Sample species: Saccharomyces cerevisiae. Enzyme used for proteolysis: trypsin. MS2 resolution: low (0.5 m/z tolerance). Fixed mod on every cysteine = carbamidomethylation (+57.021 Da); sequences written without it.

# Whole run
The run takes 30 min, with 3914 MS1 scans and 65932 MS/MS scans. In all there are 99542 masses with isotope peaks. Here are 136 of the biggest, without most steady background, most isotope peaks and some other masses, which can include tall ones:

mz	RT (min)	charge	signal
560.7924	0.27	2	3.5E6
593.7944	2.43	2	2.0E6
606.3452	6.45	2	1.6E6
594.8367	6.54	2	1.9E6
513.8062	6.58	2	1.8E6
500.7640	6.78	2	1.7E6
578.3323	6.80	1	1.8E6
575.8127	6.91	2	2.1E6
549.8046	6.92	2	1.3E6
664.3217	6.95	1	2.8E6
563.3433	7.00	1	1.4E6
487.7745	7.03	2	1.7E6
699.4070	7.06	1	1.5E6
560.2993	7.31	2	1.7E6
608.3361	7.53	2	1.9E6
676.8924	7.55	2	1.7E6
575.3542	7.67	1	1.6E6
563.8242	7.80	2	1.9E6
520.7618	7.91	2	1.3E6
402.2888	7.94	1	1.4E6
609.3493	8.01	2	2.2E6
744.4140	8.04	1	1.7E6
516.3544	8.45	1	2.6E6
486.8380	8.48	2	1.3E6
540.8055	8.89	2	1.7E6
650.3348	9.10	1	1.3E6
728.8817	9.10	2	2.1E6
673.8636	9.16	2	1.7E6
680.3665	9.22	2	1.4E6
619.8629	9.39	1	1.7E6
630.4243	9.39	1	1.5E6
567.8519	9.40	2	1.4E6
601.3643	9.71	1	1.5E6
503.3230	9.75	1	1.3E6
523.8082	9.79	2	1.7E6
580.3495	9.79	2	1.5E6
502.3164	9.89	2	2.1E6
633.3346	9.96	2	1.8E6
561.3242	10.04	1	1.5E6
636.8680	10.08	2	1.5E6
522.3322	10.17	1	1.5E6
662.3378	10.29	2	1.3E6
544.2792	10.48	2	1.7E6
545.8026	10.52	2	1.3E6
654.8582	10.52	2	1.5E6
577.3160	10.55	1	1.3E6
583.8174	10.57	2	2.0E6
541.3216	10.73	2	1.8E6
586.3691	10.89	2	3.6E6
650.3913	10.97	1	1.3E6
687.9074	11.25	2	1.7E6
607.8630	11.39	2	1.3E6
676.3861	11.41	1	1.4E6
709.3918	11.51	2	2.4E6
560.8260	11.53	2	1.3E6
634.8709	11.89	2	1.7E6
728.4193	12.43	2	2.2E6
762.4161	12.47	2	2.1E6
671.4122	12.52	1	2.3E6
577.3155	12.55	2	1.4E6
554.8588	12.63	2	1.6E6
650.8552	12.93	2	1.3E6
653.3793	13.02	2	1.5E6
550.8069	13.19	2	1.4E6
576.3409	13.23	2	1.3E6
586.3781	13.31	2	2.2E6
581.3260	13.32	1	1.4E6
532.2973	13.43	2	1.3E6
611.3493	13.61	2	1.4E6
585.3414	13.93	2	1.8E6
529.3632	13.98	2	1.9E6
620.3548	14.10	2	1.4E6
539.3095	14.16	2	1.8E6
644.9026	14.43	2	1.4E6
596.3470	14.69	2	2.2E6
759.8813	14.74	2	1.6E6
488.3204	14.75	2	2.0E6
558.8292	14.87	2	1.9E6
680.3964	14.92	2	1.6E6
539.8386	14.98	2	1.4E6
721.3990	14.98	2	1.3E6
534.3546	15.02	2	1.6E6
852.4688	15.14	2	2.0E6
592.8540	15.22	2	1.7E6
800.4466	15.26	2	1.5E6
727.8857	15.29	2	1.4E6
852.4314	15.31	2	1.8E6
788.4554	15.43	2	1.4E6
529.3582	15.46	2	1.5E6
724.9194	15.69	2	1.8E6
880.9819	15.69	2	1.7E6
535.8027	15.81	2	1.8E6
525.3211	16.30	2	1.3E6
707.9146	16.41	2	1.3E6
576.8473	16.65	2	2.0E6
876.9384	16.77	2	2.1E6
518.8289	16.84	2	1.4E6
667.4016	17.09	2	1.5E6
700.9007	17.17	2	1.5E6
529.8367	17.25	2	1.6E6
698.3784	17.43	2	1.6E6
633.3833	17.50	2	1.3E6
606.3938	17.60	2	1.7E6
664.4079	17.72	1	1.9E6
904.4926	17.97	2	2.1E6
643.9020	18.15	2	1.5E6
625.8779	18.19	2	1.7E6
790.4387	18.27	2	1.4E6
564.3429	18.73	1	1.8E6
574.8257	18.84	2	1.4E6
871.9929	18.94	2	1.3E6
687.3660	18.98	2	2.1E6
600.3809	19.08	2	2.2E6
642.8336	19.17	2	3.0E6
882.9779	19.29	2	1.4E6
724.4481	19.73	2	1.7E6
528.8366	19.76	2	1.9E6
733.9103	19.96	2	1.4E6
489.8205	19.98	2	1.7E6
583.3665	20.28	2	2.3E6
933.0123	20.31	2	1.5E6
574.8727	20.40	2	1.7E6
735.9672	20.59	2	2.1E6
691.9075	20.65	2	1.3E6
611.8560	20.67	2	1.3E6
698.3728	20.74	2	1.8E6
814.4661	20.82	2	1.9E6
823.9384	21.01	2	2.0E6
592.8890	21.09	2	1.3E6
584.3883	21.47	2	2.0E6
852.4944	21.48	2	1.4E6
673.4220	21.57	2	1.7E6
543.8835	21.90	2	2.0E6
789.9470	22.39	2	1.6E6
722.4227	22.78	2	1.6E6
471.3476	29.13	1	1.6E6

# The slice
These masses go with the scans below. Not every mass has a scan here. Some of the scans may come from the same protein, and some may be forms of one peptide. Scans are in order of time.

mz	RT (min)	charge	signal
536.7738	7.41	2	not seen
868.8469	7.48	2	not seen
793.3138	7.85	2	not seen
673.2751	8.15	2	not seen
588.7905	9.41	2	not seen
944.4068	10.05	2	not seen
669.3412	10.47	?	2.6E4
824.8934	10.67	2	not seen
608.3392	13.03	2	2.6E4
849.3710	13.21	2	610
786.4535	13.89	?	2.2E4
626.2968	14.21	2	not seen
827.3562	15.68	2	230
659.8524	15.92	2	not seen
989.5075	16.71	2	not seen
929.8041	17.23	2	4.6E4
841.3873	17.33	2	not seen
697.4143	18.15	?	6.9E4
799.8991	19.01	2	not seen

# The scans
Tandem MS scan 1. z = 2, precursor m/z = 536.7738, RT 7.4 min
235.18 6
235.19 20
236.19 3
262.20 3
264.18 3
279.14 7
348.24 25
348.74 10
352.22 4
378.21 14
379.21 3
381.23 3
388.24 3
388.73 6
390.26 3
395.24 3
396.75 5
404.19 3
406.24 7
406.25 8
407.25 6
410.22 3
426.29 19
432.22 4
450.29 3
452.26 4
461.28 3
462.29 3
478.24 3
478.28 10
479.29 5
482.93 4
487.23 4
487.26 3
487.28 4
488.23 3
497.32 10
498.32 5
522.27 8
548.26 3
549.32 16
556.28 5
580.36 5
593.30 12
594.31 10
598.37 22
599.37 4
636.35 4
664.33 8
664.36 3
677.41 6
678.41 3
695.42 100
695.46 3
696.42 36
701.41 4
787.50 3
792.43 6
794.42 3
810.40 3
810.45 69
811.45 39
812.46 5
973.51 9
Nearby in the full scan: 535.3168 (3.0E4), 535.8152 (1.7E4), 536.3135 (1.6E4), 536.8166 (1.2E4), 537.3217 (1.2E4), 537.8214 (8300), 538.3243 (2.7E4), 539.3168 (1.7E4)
Interpretation: VYDPTAHAAK
Probability correct: 99%
Not ruled out: none in contention
Protein: Probable diacetyl reductase [(R)-acetoin forming] 2 (BDH2, P39713)
Labelled peaks: y7 695.42 | y8 810.45 | y8 iso1 811.45 | y7(2+) 348.24 | y6 598.37 | a2 235.19 | y4 426.29 | b3 378.21 | y9-H2O(2+) 478.28 | y5 497.32 | y9 973.51 | y7-H2O 677.41 | y8-H2O 792.43 | y6-H2O 580.36 | y5 iso1 498.32 | y9(2+) 487.28 | y6 iso1 599.37 | b3 iso1 379.21 | a5 548.26

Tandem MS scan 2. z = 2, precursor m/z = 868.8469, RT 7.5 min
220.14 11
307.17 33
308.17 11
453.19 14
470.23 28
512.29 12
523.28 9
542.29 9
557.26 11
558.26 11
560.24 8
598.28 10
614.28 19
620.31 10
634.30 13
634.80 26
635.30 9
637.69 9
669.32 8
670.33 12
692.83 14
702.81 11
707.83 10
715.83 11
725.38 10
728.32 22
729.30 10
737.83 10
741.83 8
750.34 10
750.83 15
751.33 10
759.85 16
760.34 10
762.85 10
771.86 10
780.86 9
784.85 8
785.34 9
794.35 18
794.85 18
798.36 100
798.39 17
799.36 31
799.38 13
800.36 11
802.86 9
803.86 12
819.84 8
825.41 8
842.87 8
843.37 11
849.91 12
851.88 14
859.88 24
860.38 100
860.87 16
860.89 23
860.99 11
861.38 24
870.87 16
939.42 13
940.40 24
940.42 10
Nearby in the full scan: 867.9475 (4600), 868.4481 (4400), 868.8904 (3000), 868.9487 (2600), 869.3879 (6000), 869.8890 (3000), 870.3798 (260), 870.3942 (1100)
Interpretation: SDVTHEEPNNGSYSSN
Probability correct: 90%
Not ruled out: none in contention
Protein: Serine/threonine-protein phosphatase PP-Z1 (PPZ1, P26570)
Labelled peaks: b7 798.36 | y3 307.17 | y4 470.23 | precursor-H2O(2+) 859.88 | y7 728.32 | y6 614.28 | y4-NH3 453.19 | y9 939.42 | a5 512.29 | y5 557.26 | y2 220.14 | y7 iso1 729.30 | b6 669.32 | y15(2+) or y8-NH3 825.41

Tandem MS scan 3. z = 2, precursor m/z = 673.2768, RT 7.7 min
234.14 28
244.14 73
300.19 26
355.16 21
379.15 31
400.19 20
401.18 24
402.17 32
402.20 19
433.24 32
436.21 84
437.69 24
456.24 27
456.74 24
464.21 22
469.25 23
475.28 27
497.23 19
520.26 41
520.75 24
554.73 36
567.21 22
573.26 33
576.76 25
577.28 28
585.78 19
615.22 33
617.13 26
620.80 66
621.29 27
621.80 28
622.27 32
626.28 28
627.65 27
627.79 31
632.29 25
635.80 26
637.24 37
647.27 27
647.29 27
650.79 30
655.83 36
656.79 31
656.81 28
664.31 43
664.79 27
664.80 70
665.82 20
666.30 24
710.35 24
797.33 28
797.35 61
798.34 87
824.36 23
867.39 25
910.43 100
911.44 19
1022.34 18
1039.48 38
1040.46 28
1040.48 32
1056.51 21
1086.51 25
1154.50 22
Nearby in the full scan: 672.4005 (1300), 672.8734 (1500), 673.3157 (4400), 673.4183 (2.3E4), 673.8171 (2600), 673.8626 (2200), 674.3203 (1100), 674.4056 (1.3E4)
Interpretation: HISNDDDIENSS
Probability correct: 99%
Not ruled out: none in contention
Protein: Serine/threonine-protein phosphatase PP-Z1 (PPZ1, P26570)
Labelled peaks: b8 910.43 | y4 436.21 | b11(2+) 620.80 | b7 797.35 | b9(2+) 520.26 | b9 1039.48 | b10(2+) 577.28 | b9 iso1 1040.46 | y6-NH3 647.27 | b5 567.21 | b8 iso1 911.44

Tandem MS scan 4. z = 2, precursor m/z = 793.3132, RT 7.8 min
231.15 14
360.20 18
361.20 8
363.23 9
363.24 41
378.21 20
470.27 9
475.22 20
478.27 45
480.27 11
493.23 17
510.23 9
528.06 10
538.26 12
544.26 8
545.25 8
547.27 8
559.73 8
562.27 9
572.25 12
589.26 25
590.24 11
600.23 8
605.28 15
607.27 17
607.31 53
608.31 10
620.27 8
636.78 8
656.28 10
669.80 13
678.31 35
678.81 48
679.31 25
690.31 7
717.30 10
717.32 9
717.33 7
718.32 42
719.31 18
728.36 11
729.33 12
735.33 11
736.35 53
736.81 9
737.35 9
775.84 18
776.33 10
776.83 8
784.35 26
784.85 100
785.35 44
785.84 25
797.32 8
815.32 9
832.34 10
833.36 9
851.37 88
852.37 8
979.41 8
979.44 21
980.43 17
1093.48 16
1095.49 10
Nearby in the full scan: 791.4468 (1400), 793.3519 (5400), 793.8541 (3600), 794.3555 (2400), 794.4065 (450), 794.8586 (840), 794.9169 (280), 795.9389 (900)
Interpretation: ETFDNQDEEDTSR
Probability correct: 99%
Not ruled out: none in contention
Protein: Inner nuclear membrane protein HEH2 (HEH2, Q03281)
Labelled peaks: y7 851.37 | y6 736.35 | y4 478.27 | b6-NH3 or y6-H2O 718.32 | y3 363.24 | y11(2+) 678.31 | precursor-H2O(2+) 784.35 | b5-H2O or y5-H2O 589.26 | y8 or b8 979.44 | b4-H2O 475.22 | b3 378.21 | b3-H2O 360.20 | b4 493.23 | y5 or b5 607.27 | y9 1093.48 | b2 231.15 | b6 735.33 | b7-H2O 832.34 | b6-H2O 717.30 | y7 iso1 852.37 | y9(2+) 547.27

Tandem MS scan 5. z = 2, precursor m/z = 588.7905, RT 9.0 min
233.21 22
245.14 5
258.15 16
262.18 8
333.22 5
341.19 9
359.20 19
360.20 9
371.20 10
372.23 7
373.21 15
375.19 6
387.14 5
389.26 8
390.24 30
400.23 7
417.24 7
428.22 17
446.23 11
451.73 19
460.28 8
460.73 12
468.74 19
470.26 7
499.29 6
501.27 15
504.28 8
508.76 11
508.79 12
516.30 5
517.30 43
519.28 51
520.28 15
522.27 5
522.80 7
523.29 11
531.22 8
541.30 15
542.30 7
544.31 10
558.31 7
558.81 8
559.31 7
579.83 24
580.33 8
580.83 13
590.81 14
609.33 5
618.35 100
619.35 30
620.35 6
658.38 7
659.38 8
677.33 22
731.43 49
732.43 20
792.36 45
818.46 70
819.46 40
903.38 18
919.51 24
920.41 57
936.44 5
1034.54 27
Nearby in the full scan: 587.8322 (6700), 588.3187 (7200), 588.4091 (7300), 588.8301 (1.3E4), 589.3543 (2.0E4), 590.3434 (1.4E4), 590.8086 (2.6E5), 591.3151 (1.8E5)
Interpretation: AADTSIVEQDK
Probability correct: 99%
Not ruled out: none in contention
Protein: Nucleoporin NUP192 (NUP192, P47054)
Labelled peaks: y5 618.35 | y7 818.46 | y4 519.28 | y6 731.43 | y7 iso1 819.46 | y3 390.24 | y5 iso1 619.35 | y9 1034.54 | precursor-H2O(2+) 579.83 | y8 919.51 | y6 iso1 732.43 | b4 359.20 | b5-H2O 428.22 | b3 258.15 | y4 iso1 520.28 | b6-H2O 541.30 | y4-H2O 501.27 | y3-NH3 373.21 | y8(2+) 460.73 | b5 446.23 | b4-H2O 341.19 | y2 262.18 | b7 658.38 | b6 559.31 | y2-NH3 245.14

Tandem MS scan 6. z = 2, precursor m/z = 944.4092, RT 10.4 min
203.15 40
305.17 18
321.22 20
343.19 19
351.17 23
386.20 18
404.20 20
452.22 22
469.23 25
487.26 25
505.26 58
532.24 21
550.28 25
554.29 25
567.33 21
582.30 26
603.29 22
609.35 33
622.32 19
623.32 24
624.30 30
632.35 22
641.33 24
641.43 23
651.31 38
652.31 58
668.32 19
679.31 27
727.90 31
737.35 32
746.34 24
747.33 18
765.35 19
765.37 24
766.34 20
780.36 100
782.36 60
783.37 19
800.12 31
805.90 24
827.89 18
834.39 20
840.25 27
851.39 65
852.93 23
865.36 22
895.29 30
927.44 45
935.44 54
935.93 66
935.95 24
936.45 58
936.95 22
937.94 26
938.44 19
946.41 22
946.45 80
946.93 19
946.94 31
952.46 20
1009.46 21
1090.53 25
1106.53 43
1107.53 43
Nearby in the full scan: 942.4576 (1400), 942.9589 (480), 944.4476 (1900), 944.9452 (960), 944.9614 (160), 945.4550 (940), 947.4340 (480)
Interpretation: TTNSTYNPASATDNMSGR
Probability correct: 99%
Not ruled out: none in contention
Protein: Nucleoporin NUP192 (NUP192, P47054)
Labelled peaks: y7 780.36 | y8 851.39 | b7 782.36 | b5 505.26 | precursor-H2O(2+) 935.44 | y11 1106.53 | b2 203.15 | b6-NH3 651.31 | y6 679.31 | b5-H2O 487.26 | b11-H2O 1090.53 | b7-NH3 765.37 | y10 1009.46 | y8-NH3 or y16-H2O(2+) 834.39 | b4 404.20 | b6 668.32 | y9 938.44 | b7 iso1 783.37 | b4-H2O 386.20

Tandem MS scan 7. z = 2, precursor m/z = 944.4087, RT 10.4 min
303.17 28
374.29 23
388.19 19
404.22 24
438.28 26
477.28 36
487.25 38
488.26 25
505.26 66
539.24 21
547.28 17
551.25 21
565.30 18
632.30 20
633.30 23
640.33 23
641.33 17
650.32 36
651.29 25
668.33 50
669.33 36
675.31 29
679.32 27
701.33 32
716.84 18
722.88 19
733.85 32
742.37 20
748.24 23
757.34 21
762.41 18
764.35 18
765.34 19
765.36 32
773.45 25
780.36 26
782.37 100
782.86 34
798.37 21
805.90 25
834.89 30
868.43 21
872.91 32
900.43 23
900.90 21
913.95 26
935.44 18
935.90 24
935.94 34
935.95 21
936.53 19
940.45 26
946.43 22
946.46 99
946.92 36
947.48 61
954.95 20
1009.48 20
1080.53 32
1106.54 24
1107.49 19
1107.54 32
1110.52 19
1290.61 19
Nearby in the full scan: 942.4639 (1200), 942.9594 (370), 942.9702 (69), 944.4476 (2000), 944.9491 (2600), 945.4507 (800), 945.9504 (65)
The same precursor as scan 6 and at about the same time. The peaks in common include scan 6's b4, b5, b6, b7, y6, y7, y10 and y11.
Interpretation: TTNSTYNPASATDNMSGR
Probability correct: 80%
Not ruled out: none in contention
Protein: Nucleoporin NUP192 (NUP192, P47054), if the peptide is right
Labelled peaks: b7 782.37 | b5 505.26 | b6 668.33 | b5-H2O 487.25 | b6-H2O 650.32 | a5 477.28 | b7-NH3 765.36 | y6 679.32 | y7 780.36 | b4 404.22 | y11 1106.54 | a6 640.33 | y10 1009.48 | y11 iso1 1107.49 | precursor-H2O(2+) 935.44 | y7-H2O 762.41 | b7-H2O 764.35 | y5-NH3 547.28

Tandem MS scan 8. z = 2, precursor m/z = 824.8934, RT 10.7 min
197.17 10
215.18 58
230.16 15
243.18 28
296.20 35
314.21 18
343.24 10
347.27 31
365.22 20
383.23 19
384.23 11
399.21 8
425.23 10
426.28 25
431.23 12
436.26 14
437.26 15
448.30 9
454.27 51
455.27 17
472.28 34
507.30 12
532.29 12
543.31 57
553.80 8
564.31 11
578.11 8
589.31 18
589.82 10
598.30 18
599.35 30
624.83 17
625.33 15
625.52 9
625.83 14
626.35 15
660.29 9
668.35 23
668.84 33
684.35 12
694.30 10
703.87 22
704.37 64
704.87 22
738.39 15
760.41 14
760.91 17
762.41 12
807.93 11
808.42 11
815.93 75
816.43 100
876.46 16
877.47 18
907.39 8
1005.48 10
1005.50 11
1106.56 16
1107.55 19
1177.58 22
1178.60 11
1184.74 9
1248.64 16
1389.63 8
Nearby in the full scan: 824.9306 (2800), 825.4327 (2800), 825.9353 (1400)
Interpretation: ELASAATENYDHSIK
Probability correct: 99%
Not ruled out: none in contention
Protein: Inner nuclear membrane protein HEH2 (HEH2, Q03281)
Labelled peaks: precursor-H2O(2+) 815.93 | a2 215.18 | b6 543.31 | b5-H2O 454.27 | b3-H2O 296.20 | b5 472.28 | y3 347.27 | y5 599.35 | b2 243.18 | y12(2+) 668.35 | y10 1177.58 | y13(2+) 703.87 | b4-H2O 383.23 | y10(2+) 589.31 | b3 314.21 | b5-H2O iso1 455.27 | y11(2+) 624.83 | y11 1248.64 | y7 876.46 | y9 1106.56 | b7-H2O 626.35 | y14(2+) 760.41 | y6 762.41 | y8 1005.50 | y10 iso1 1178.60 | y9(2+) 553.80 | b13 1389.63

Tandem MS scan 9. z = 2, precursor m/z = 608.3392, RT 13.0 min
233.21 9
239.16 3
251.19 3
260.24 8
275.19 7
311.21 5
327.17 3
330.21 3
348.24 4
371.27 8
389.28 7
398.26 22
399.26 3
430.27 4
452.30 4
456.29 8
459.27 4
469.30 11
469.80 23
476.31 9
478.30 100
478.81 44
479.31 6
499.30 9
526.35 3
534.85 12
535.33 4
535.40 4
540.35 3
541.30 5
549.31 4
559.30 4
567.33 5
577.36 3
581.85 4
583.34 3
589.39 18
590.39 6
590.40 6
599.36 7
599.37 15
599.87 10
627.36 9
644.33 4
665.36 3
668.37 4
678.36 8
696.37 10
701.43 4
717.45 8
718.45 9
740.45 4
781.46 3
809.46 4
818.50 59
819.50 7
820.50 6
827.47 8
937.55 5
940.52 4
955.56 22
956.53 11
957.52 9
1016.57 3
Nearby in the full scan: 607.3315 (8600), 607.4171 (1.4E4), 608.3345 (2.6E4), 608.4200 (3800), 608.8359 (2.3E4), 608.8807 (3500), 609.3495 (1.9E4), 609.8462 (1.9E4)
Interpretation: FIHTQLSEIK
Probability correct: 99%
Not ruled out: none in contention
Protein: Nucleoporin NUP192 (NUP192, P47054)
Labelled peaks: y8(2+) 478.30 | y7 818.50 | y8 955.56 | b3 398.26 | y5 589.39 | y9(2+) 534.85 | b8 956.53 | y8-H2O(2+) 469.30 | y4 476.31 | b5 627.36 | a2 233.21 | b4 499.30 | y6 717.45 | y3-H2O 371.27 | y2 260.24 | b7 827.47 | y7 iso1 819.50 | y3 389.28 | y5 iso1 590.39 | y8-H2O 937.55 | b7-H2O 809.46 | b6 740.45 | y4-NH3 459.27 | b3 iso1 399.26

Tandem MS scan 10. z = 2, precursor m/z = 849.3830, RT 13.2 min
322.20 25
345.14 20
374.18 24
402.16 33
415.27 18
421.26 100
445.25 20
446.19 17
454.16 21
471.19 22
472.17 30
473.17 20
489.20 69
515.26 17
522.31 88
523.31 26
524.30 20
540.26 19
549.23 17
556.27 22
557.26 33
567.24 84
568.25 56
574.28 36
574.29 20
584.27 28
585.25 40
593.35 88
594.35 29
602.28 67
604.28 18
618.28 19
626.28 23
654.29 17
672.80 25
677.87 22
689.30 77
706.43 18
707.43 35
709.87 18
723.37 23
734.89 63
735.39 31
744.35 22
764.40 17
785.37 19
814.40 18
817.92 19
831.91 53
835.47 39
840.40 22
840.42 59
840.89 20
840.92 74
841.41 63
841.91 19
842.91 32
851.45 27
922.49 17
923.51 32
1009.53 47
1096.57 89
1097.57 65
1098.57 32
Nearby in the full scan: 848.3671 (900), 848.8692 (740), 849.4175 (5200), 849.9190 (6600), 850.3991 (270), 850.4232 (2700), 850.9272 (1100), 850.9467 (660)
Interpretation: DNN[Deamidated]GSISSSELATVM[Oxidation]R
Probability correct: 95%
Not ruled out: none in contention
Protein: Calmodulin (CMD1, P06787)
Labelled peaks: y3 421.26 | y10 1096.57 | y5 593.35 | y4 522.31 | b7 689.30 | b5 489.20 | b6 602.28 | y10 iso1 1097.57 | y14(2+) 734.89 | precursor-H2O(2+) 840.42 | y9 1009.53 | b6-NH3 585.25 | y7 835.47 | a6 574.28 | b4 402.16 | b5-NH3 472.17 | y5 iso1 594.35 | b6-H2O 584.27 | y4 iso1 523.31 | y2 322.20 | a4 374.18 | b5-H2O 471.19 | b3 345.14 | y6 706.43 | y8 922.49

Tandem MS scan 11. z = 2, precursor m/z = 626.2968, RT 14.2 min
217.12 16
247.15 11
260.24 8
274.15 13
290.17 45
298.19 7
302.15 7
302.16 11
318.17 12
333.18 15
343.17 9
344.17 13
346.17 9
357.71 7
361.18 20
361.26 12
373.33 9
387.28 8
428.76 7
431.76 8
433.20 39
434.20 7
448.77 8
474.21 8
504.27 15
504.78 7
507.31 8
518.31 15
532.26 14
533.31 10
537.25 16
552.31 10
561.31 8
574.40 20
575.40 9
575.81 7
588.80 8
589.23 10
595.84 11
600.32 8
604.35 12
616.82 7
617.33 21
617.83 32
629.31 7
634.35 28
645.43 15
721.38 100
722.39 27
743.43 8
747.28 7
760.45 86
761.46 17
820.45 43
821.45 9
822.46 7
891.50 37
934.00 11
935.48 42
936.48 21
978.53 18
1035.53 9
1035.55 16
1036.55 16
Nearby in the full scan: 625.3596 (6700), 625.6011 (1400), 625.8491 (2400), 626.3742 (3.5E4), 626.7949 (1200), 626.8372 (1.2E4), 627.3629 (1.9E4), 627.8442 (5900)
Interpretation: TDGSMDASNILK
Probability correct: 99%
Not ruled out: none in contention
Protein: Heat shock protein 78, mitochondrial (HSP78, P33416)
Labelled peaks: y7 760.45 | y8 891.50 | precursor-H2O(2+) 617.33 | b4 361.18 | y5 574.40 | y9 978.53 | y7 iso1 761.46 | b2 217.12 | y10 1035.55 | y10(2+) 518.31 | a4 333.18 | y6 645.43 | b3 274.15 | b6-H2O 589.23 | y3 373.33 | b4-H2O 343.17 | y5 iso1 575.40 | y7-NH3 743.43 | y2 260.24 | b5-H2O 474.21 | y11(2+) 575.81 | b8-H2O 747.28

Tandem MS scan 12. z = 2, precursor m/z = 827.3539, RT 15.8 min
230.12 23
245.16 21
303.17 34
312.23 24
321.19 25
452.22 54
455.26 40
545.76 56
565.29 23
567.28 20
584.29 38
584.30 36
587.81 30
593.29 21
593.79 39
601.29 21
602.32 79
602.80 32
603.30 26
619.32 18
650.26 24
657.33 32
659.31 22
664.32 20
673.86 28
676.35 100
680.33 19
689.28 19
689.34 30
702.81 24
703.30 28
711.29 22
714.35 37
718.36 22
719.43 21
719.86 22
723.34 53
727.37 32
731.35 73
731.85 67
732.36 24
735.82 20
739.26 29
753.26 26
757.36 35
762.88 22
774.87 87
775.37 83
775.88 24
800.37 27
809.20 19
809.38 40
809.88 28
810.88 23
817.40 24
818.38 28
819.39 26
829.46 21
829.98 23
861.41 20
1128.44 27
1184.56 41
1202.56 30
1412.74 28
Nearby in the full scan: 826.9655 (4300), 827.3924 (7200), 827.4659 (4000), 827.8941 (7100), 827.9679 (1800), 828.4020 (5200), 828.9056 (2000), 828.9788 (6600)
Interpretation: KDPNEEFNDIMQSS
Probability correct: 99%
Not ruled out: none in contention
Protein: Serine/threonine-protein phosphatase PP-Z1 (PPZ1, P26570)
Labelled peaks: b13(2+) 774.87 | b12(2+) 731.35 | y4 452.22 | b10-H2O 1184.56 | b4 455.26 | b5 584.29 | y3-H2O 303.17 | b10 1202.56 | precursor-H2O(2+) 818.38 | y3 321.19 | y5 565.29 | b5-NH3 567.28 | y6 680.33

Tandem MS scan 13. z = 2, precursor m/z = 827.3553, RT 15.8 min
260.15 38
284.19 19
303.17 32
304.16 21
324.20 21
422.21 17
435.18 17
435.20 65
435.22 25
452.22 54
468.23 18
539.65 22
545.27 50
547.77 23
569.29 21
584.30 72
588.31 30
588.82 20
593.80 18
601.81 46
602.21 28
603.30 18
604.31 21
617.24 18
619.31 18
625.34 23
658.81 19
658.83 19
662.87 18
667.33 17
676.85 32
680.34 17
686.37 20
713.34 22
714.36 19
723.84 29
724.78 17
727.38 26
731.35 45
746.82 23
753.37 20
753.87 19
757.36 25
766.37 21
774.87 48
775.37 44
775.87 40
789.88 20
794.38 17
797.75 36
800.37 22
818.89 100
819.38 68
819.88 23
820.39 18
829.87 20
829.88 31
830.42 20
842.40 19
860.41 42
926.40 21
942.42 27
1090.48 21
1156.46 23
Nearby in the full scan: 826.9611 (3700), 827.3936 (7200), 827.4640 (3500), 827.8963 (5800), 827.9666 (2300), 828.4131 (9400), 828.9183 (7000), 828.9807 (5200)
The same precursor as scan 12 and at about the same time. The peaks in common include that scan's b5, b12(2+), b13(2+), y4 and y6.
Interpretation: KDPNEEFNDIMQSS
Probability correct: 99%
Not ruled out: none in contention
Protein: Serine/threonine-protein phosphatase PP-Z1 (PPZ1, P26570)
Labelled peaks: b5 584.30 | y4 452.22 | b9(2+) 545.27 | b13(2+) 774.87 | b10(2+) 601.81 | b12(2+) 731.35 | b7 860.41 | y4-NH3 435.22 | b6 713.34 | b3-NH3 324.20 | b7-H2O 842.40 | y6 680.34 | y7 794.38

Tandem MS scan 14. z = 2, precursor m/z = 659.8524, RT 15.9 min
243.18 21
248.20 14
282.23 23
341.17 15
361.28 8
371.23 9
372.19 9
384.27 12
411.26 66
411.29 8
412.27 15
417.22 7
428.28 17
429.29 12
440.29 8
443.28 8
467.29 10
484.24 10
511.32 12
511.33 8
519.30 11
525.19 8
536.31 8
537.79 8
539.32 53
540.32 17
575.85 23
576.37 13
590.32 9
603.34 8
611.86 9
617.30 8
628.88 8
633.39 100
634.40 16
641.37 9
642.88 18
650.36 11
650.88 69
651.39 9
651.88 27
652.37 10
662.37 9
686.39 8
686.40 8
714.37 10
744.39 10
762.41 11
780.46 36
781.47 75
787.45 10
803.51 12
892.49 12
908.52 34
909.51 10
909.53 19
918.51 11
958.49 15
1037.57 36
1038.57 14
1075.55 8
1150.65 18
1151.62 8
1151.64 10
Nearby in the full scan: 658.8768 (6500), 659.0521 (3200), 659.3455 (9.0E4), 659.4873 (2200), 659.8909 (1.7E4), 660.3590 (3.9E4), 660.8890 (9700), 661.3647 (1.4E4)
Interpretation: PALEQFGTNLTK
Probability correct: 99%
Not ruled out: none in contention
Protein: Heat shock protein 78, mitochondrial (HSP78, P33416)
Labelled peaks: y6 633.39 | precursor-H2O(2+) 650.88 | b4 411.26 | b5 539.32 | y9 1037.57 | y7 780.46 | y8 908.52 | y10(2+) 575.85 | b3 282.23 | y10 1150.65 | b5 iso1 540.32 | y6 iso1 634.40 | b9 958.49 | y9 iso1 1038.57 | y2 248.20 | y5 576.37 | a5 511.32 | y7-H2O 762.41 | y9(2+) 519.30 | y8 iso1 909.51 | b6 686.39 | y10 iso1 1151.62 | y3 361.28

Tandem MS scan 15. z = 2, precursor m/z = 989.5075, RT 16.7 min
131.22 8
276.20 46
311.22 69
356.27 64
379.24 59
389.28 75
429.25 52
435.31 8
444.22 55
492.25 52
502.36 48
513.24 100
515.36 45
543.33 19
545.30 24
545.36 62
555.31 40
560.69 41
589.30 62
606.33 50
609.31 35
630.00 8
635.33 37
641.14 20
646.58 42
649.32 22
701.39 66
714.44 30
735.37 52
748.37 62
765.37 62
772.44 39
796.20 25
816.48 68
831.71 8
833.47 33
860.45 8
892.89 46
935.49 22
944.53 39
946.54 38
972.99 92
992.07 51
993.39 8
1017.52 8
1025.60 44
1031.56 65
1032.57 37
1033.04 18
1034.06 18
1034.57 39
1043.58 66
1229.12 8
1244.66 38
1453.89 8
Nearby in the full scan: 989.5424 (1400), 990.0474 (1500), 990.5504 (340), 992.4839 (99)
Interpretation: IQSTLDNYVQGEQIIEK
Probability correct: 99%
Not ruled out: none in contention
Protein: Inner nuclear membrane protein HEH2 (HEH2, Q03281)
Labelled peaks: y3 389.28 | b3-H2O 311.22 | y7 816.48 | y9 1043.58 | y4 502.36 | y2 276.20 | a5 515.36 | b7 772.44 | y8 944.53 | b9 1034.57 | b8 935.49 | b5 543.33 | b9-NH3 1017.52

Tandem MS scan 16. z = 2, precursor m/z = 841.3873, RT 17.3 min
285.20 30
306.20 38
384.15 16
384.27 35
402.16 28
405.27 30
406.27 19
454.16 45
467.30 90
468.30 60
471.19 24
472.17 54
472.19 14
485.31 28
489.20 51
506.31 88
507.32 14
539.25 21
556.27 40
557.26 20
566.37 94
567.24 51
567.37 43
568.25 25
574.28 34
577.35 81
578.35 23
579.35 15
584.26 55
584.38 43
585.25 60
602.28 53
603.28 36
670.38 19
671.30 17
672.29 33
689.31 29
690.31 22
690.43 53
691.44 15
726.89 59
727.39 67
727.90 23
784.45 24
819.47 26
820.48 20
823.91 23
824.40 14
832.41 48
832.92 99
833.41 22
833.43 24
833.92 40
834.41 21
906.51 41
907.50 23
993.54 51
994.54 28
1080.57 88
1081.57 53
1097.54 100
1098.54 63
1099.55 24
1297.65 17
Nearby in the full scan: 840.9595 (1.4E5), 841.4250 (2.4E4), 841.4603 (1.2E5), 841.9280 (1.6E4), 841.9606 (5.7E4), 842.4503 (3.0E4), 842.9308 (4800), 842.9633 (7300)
Compared with scan 10, this peptide measures about 15.99 Da lighter. Shared peaks include scan 10's b4, b5, b6 and b7. Shifted by that mass: scan 10's y2 to 306.20, y3 to 405.27, y4 to 506.31, y5 to 577.35, y6 to 690.43.
Interpretation: DNN[Deamidated]GSISSSELATVMR
Probability correct: 90%
Not ruled out: none in contention
Protein: Calmodulin (CMD1, P06787)
Labelled peaks: y4 506.31 | y10 1080.57 | y5 577.35 | b6-NH3 585.25 | y14(2+) 726.89 | b6-H2O 584.26 | b5-NH3 472.17 | y6 690.43 | b6 602.28 | y10 iso1 1081.57 | y9 993.54 | b5 489.20 | precursor-H2O(2+) 832.41 | y8 906.51 | y2 306.20 | a6 574.28 | b7-NH3 672.29 | y3 405.27 | b7 689.31 | y9 iso1 994.54 | b4 402.16 | y7 819.47 | b5-H2O 471.19 | y5 iso1 578.35 | y8 iso1 907.50 | b4-H2O 384.15 | y6 iso1 691.44 | y4 iso1 507.32

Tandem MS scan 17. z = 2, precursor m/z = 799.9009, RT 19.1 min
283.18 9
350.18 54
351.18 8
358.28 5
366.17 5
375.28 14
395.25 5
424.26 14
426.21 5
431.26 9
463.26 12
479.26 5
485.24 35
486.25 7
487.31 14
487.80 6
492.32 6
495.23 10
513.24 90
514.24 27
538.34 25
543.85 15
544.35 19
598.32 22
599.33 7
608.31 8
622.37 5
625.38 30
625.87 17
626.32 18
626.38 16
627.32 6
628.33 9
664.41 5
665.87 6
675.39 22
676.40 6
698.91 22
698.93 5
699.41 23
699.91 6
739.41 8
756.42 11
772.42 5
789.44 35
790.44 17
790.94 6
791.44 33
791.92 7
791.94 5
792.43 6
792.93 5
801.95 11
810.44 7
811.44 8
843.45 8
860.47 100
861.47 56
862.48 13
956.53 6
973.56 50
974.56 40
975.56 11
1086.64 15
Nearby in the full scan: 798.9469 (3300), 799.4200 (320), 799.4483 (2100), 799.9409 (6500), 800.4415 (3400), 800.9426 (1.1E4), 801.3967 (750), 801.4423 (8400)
Interpretation: SDFYILANHYLSR
Probability correct: 99%
Not ruled out: none in contention
Protein: Nucleoporin NUP192 (NUP192, P47054)
Labelled peaks: y7 860.47 | b4 513.24 | y7 iso1 861.47 | b3 350.18 | y8 973.56 | y8 iso1 974.56 | a4 485.24 | y6 789.44 | y10(2+) 625.38 | b4 iso1 514.24 | y4 538.34 | a5 598.32 | y11(2+) 698.91 | y5 675.39 | b5 626.32 | y6 iso1 790.44 | y9(2+) 543.85 | y9 1086.64 | y8(2+) 487.31 | y3 375.28 | y12(2+) 756.42 | b4-H2O 495.23 | b5-H2O 608.31 | b6 739.41 | b3 iso1 351.18 | y7-NH3 843.45 | b7 810.44 | y8-NH3 956.53 | y5 iso1 676.40 | precursor-H2O(2+) 790.94 | y3-NH3 358.28 | y6(2+) 395.25 | y6-NH3 772.42

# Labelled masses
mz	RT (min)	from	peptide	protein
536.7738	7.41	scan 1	VYDPTAHAAK	BDH2
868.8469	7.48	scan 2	SDVTHEEPNNGSYSSN	PPZ1
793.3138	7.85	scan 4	ETFDNQDEEDTSR	HEH2
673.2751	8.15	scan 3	HISNDDDIENSS	PPZ1
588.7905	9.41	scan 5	AADTSIVEQDK	NUP192
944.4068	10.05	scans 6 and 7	TTNSTYNPASATDNMSGR	NUP192
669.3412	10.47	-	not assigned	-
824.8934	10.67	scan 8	ELASAATENYDHSIK	HEH2
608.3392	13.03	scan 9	FIHTQLSEIK	NUP192
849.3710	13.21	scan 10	DNN[Deamidated]GSISSSELATVM[Oxidation]R	CMD1
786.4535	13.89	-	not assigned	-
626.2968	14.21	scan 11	TDGSMDASNILK	HSP78
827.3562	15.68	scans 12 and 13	KDPNEEFNDIMQSS	PPZ1
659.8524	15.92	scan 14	PALEQFGTNLTK	HSP78
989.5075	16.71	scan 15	IQSTLDNYVQGEQIIEK	HEH2
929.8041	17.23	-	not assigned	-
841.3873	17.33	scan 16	DNN[Deamidated]GSISSSELATVMR	CMD1
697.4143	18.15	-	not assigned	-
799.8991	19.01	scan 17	SDFYILANHYLSR	NUP192

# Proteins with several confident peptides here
- Scans 2, 3, 12 and 13: 3 peptides of Serine/threonine-protein phosphatase PP-Z1 (PPZ1, P26570). These scans cover residues 209-224, 300-311 and 335-348 of its 692 residues.
- Scans 4, 8 and 15: 3 peptides of Inner nuclear membrane protein HEH2 (HEH2, Q03281). These scans cover residues 202-216, 269-281 and 568-584 of its 663 residues.
- Scans 5, 6, 9 and 17: 4 peptides of Nucleoporin NUP192 (NUP192, P47054). These scans cover residues 150-159, 326-336, 370-387 and 1403-1415 of its 1683 residues. Scan 7 may belong here too.
- Scans 11 and 14: 2 peptides of Heat shock protein 78, mitochondrial (HSP78, P33416). These scans cover residues 96-107 and 226-237 of its 811 residues.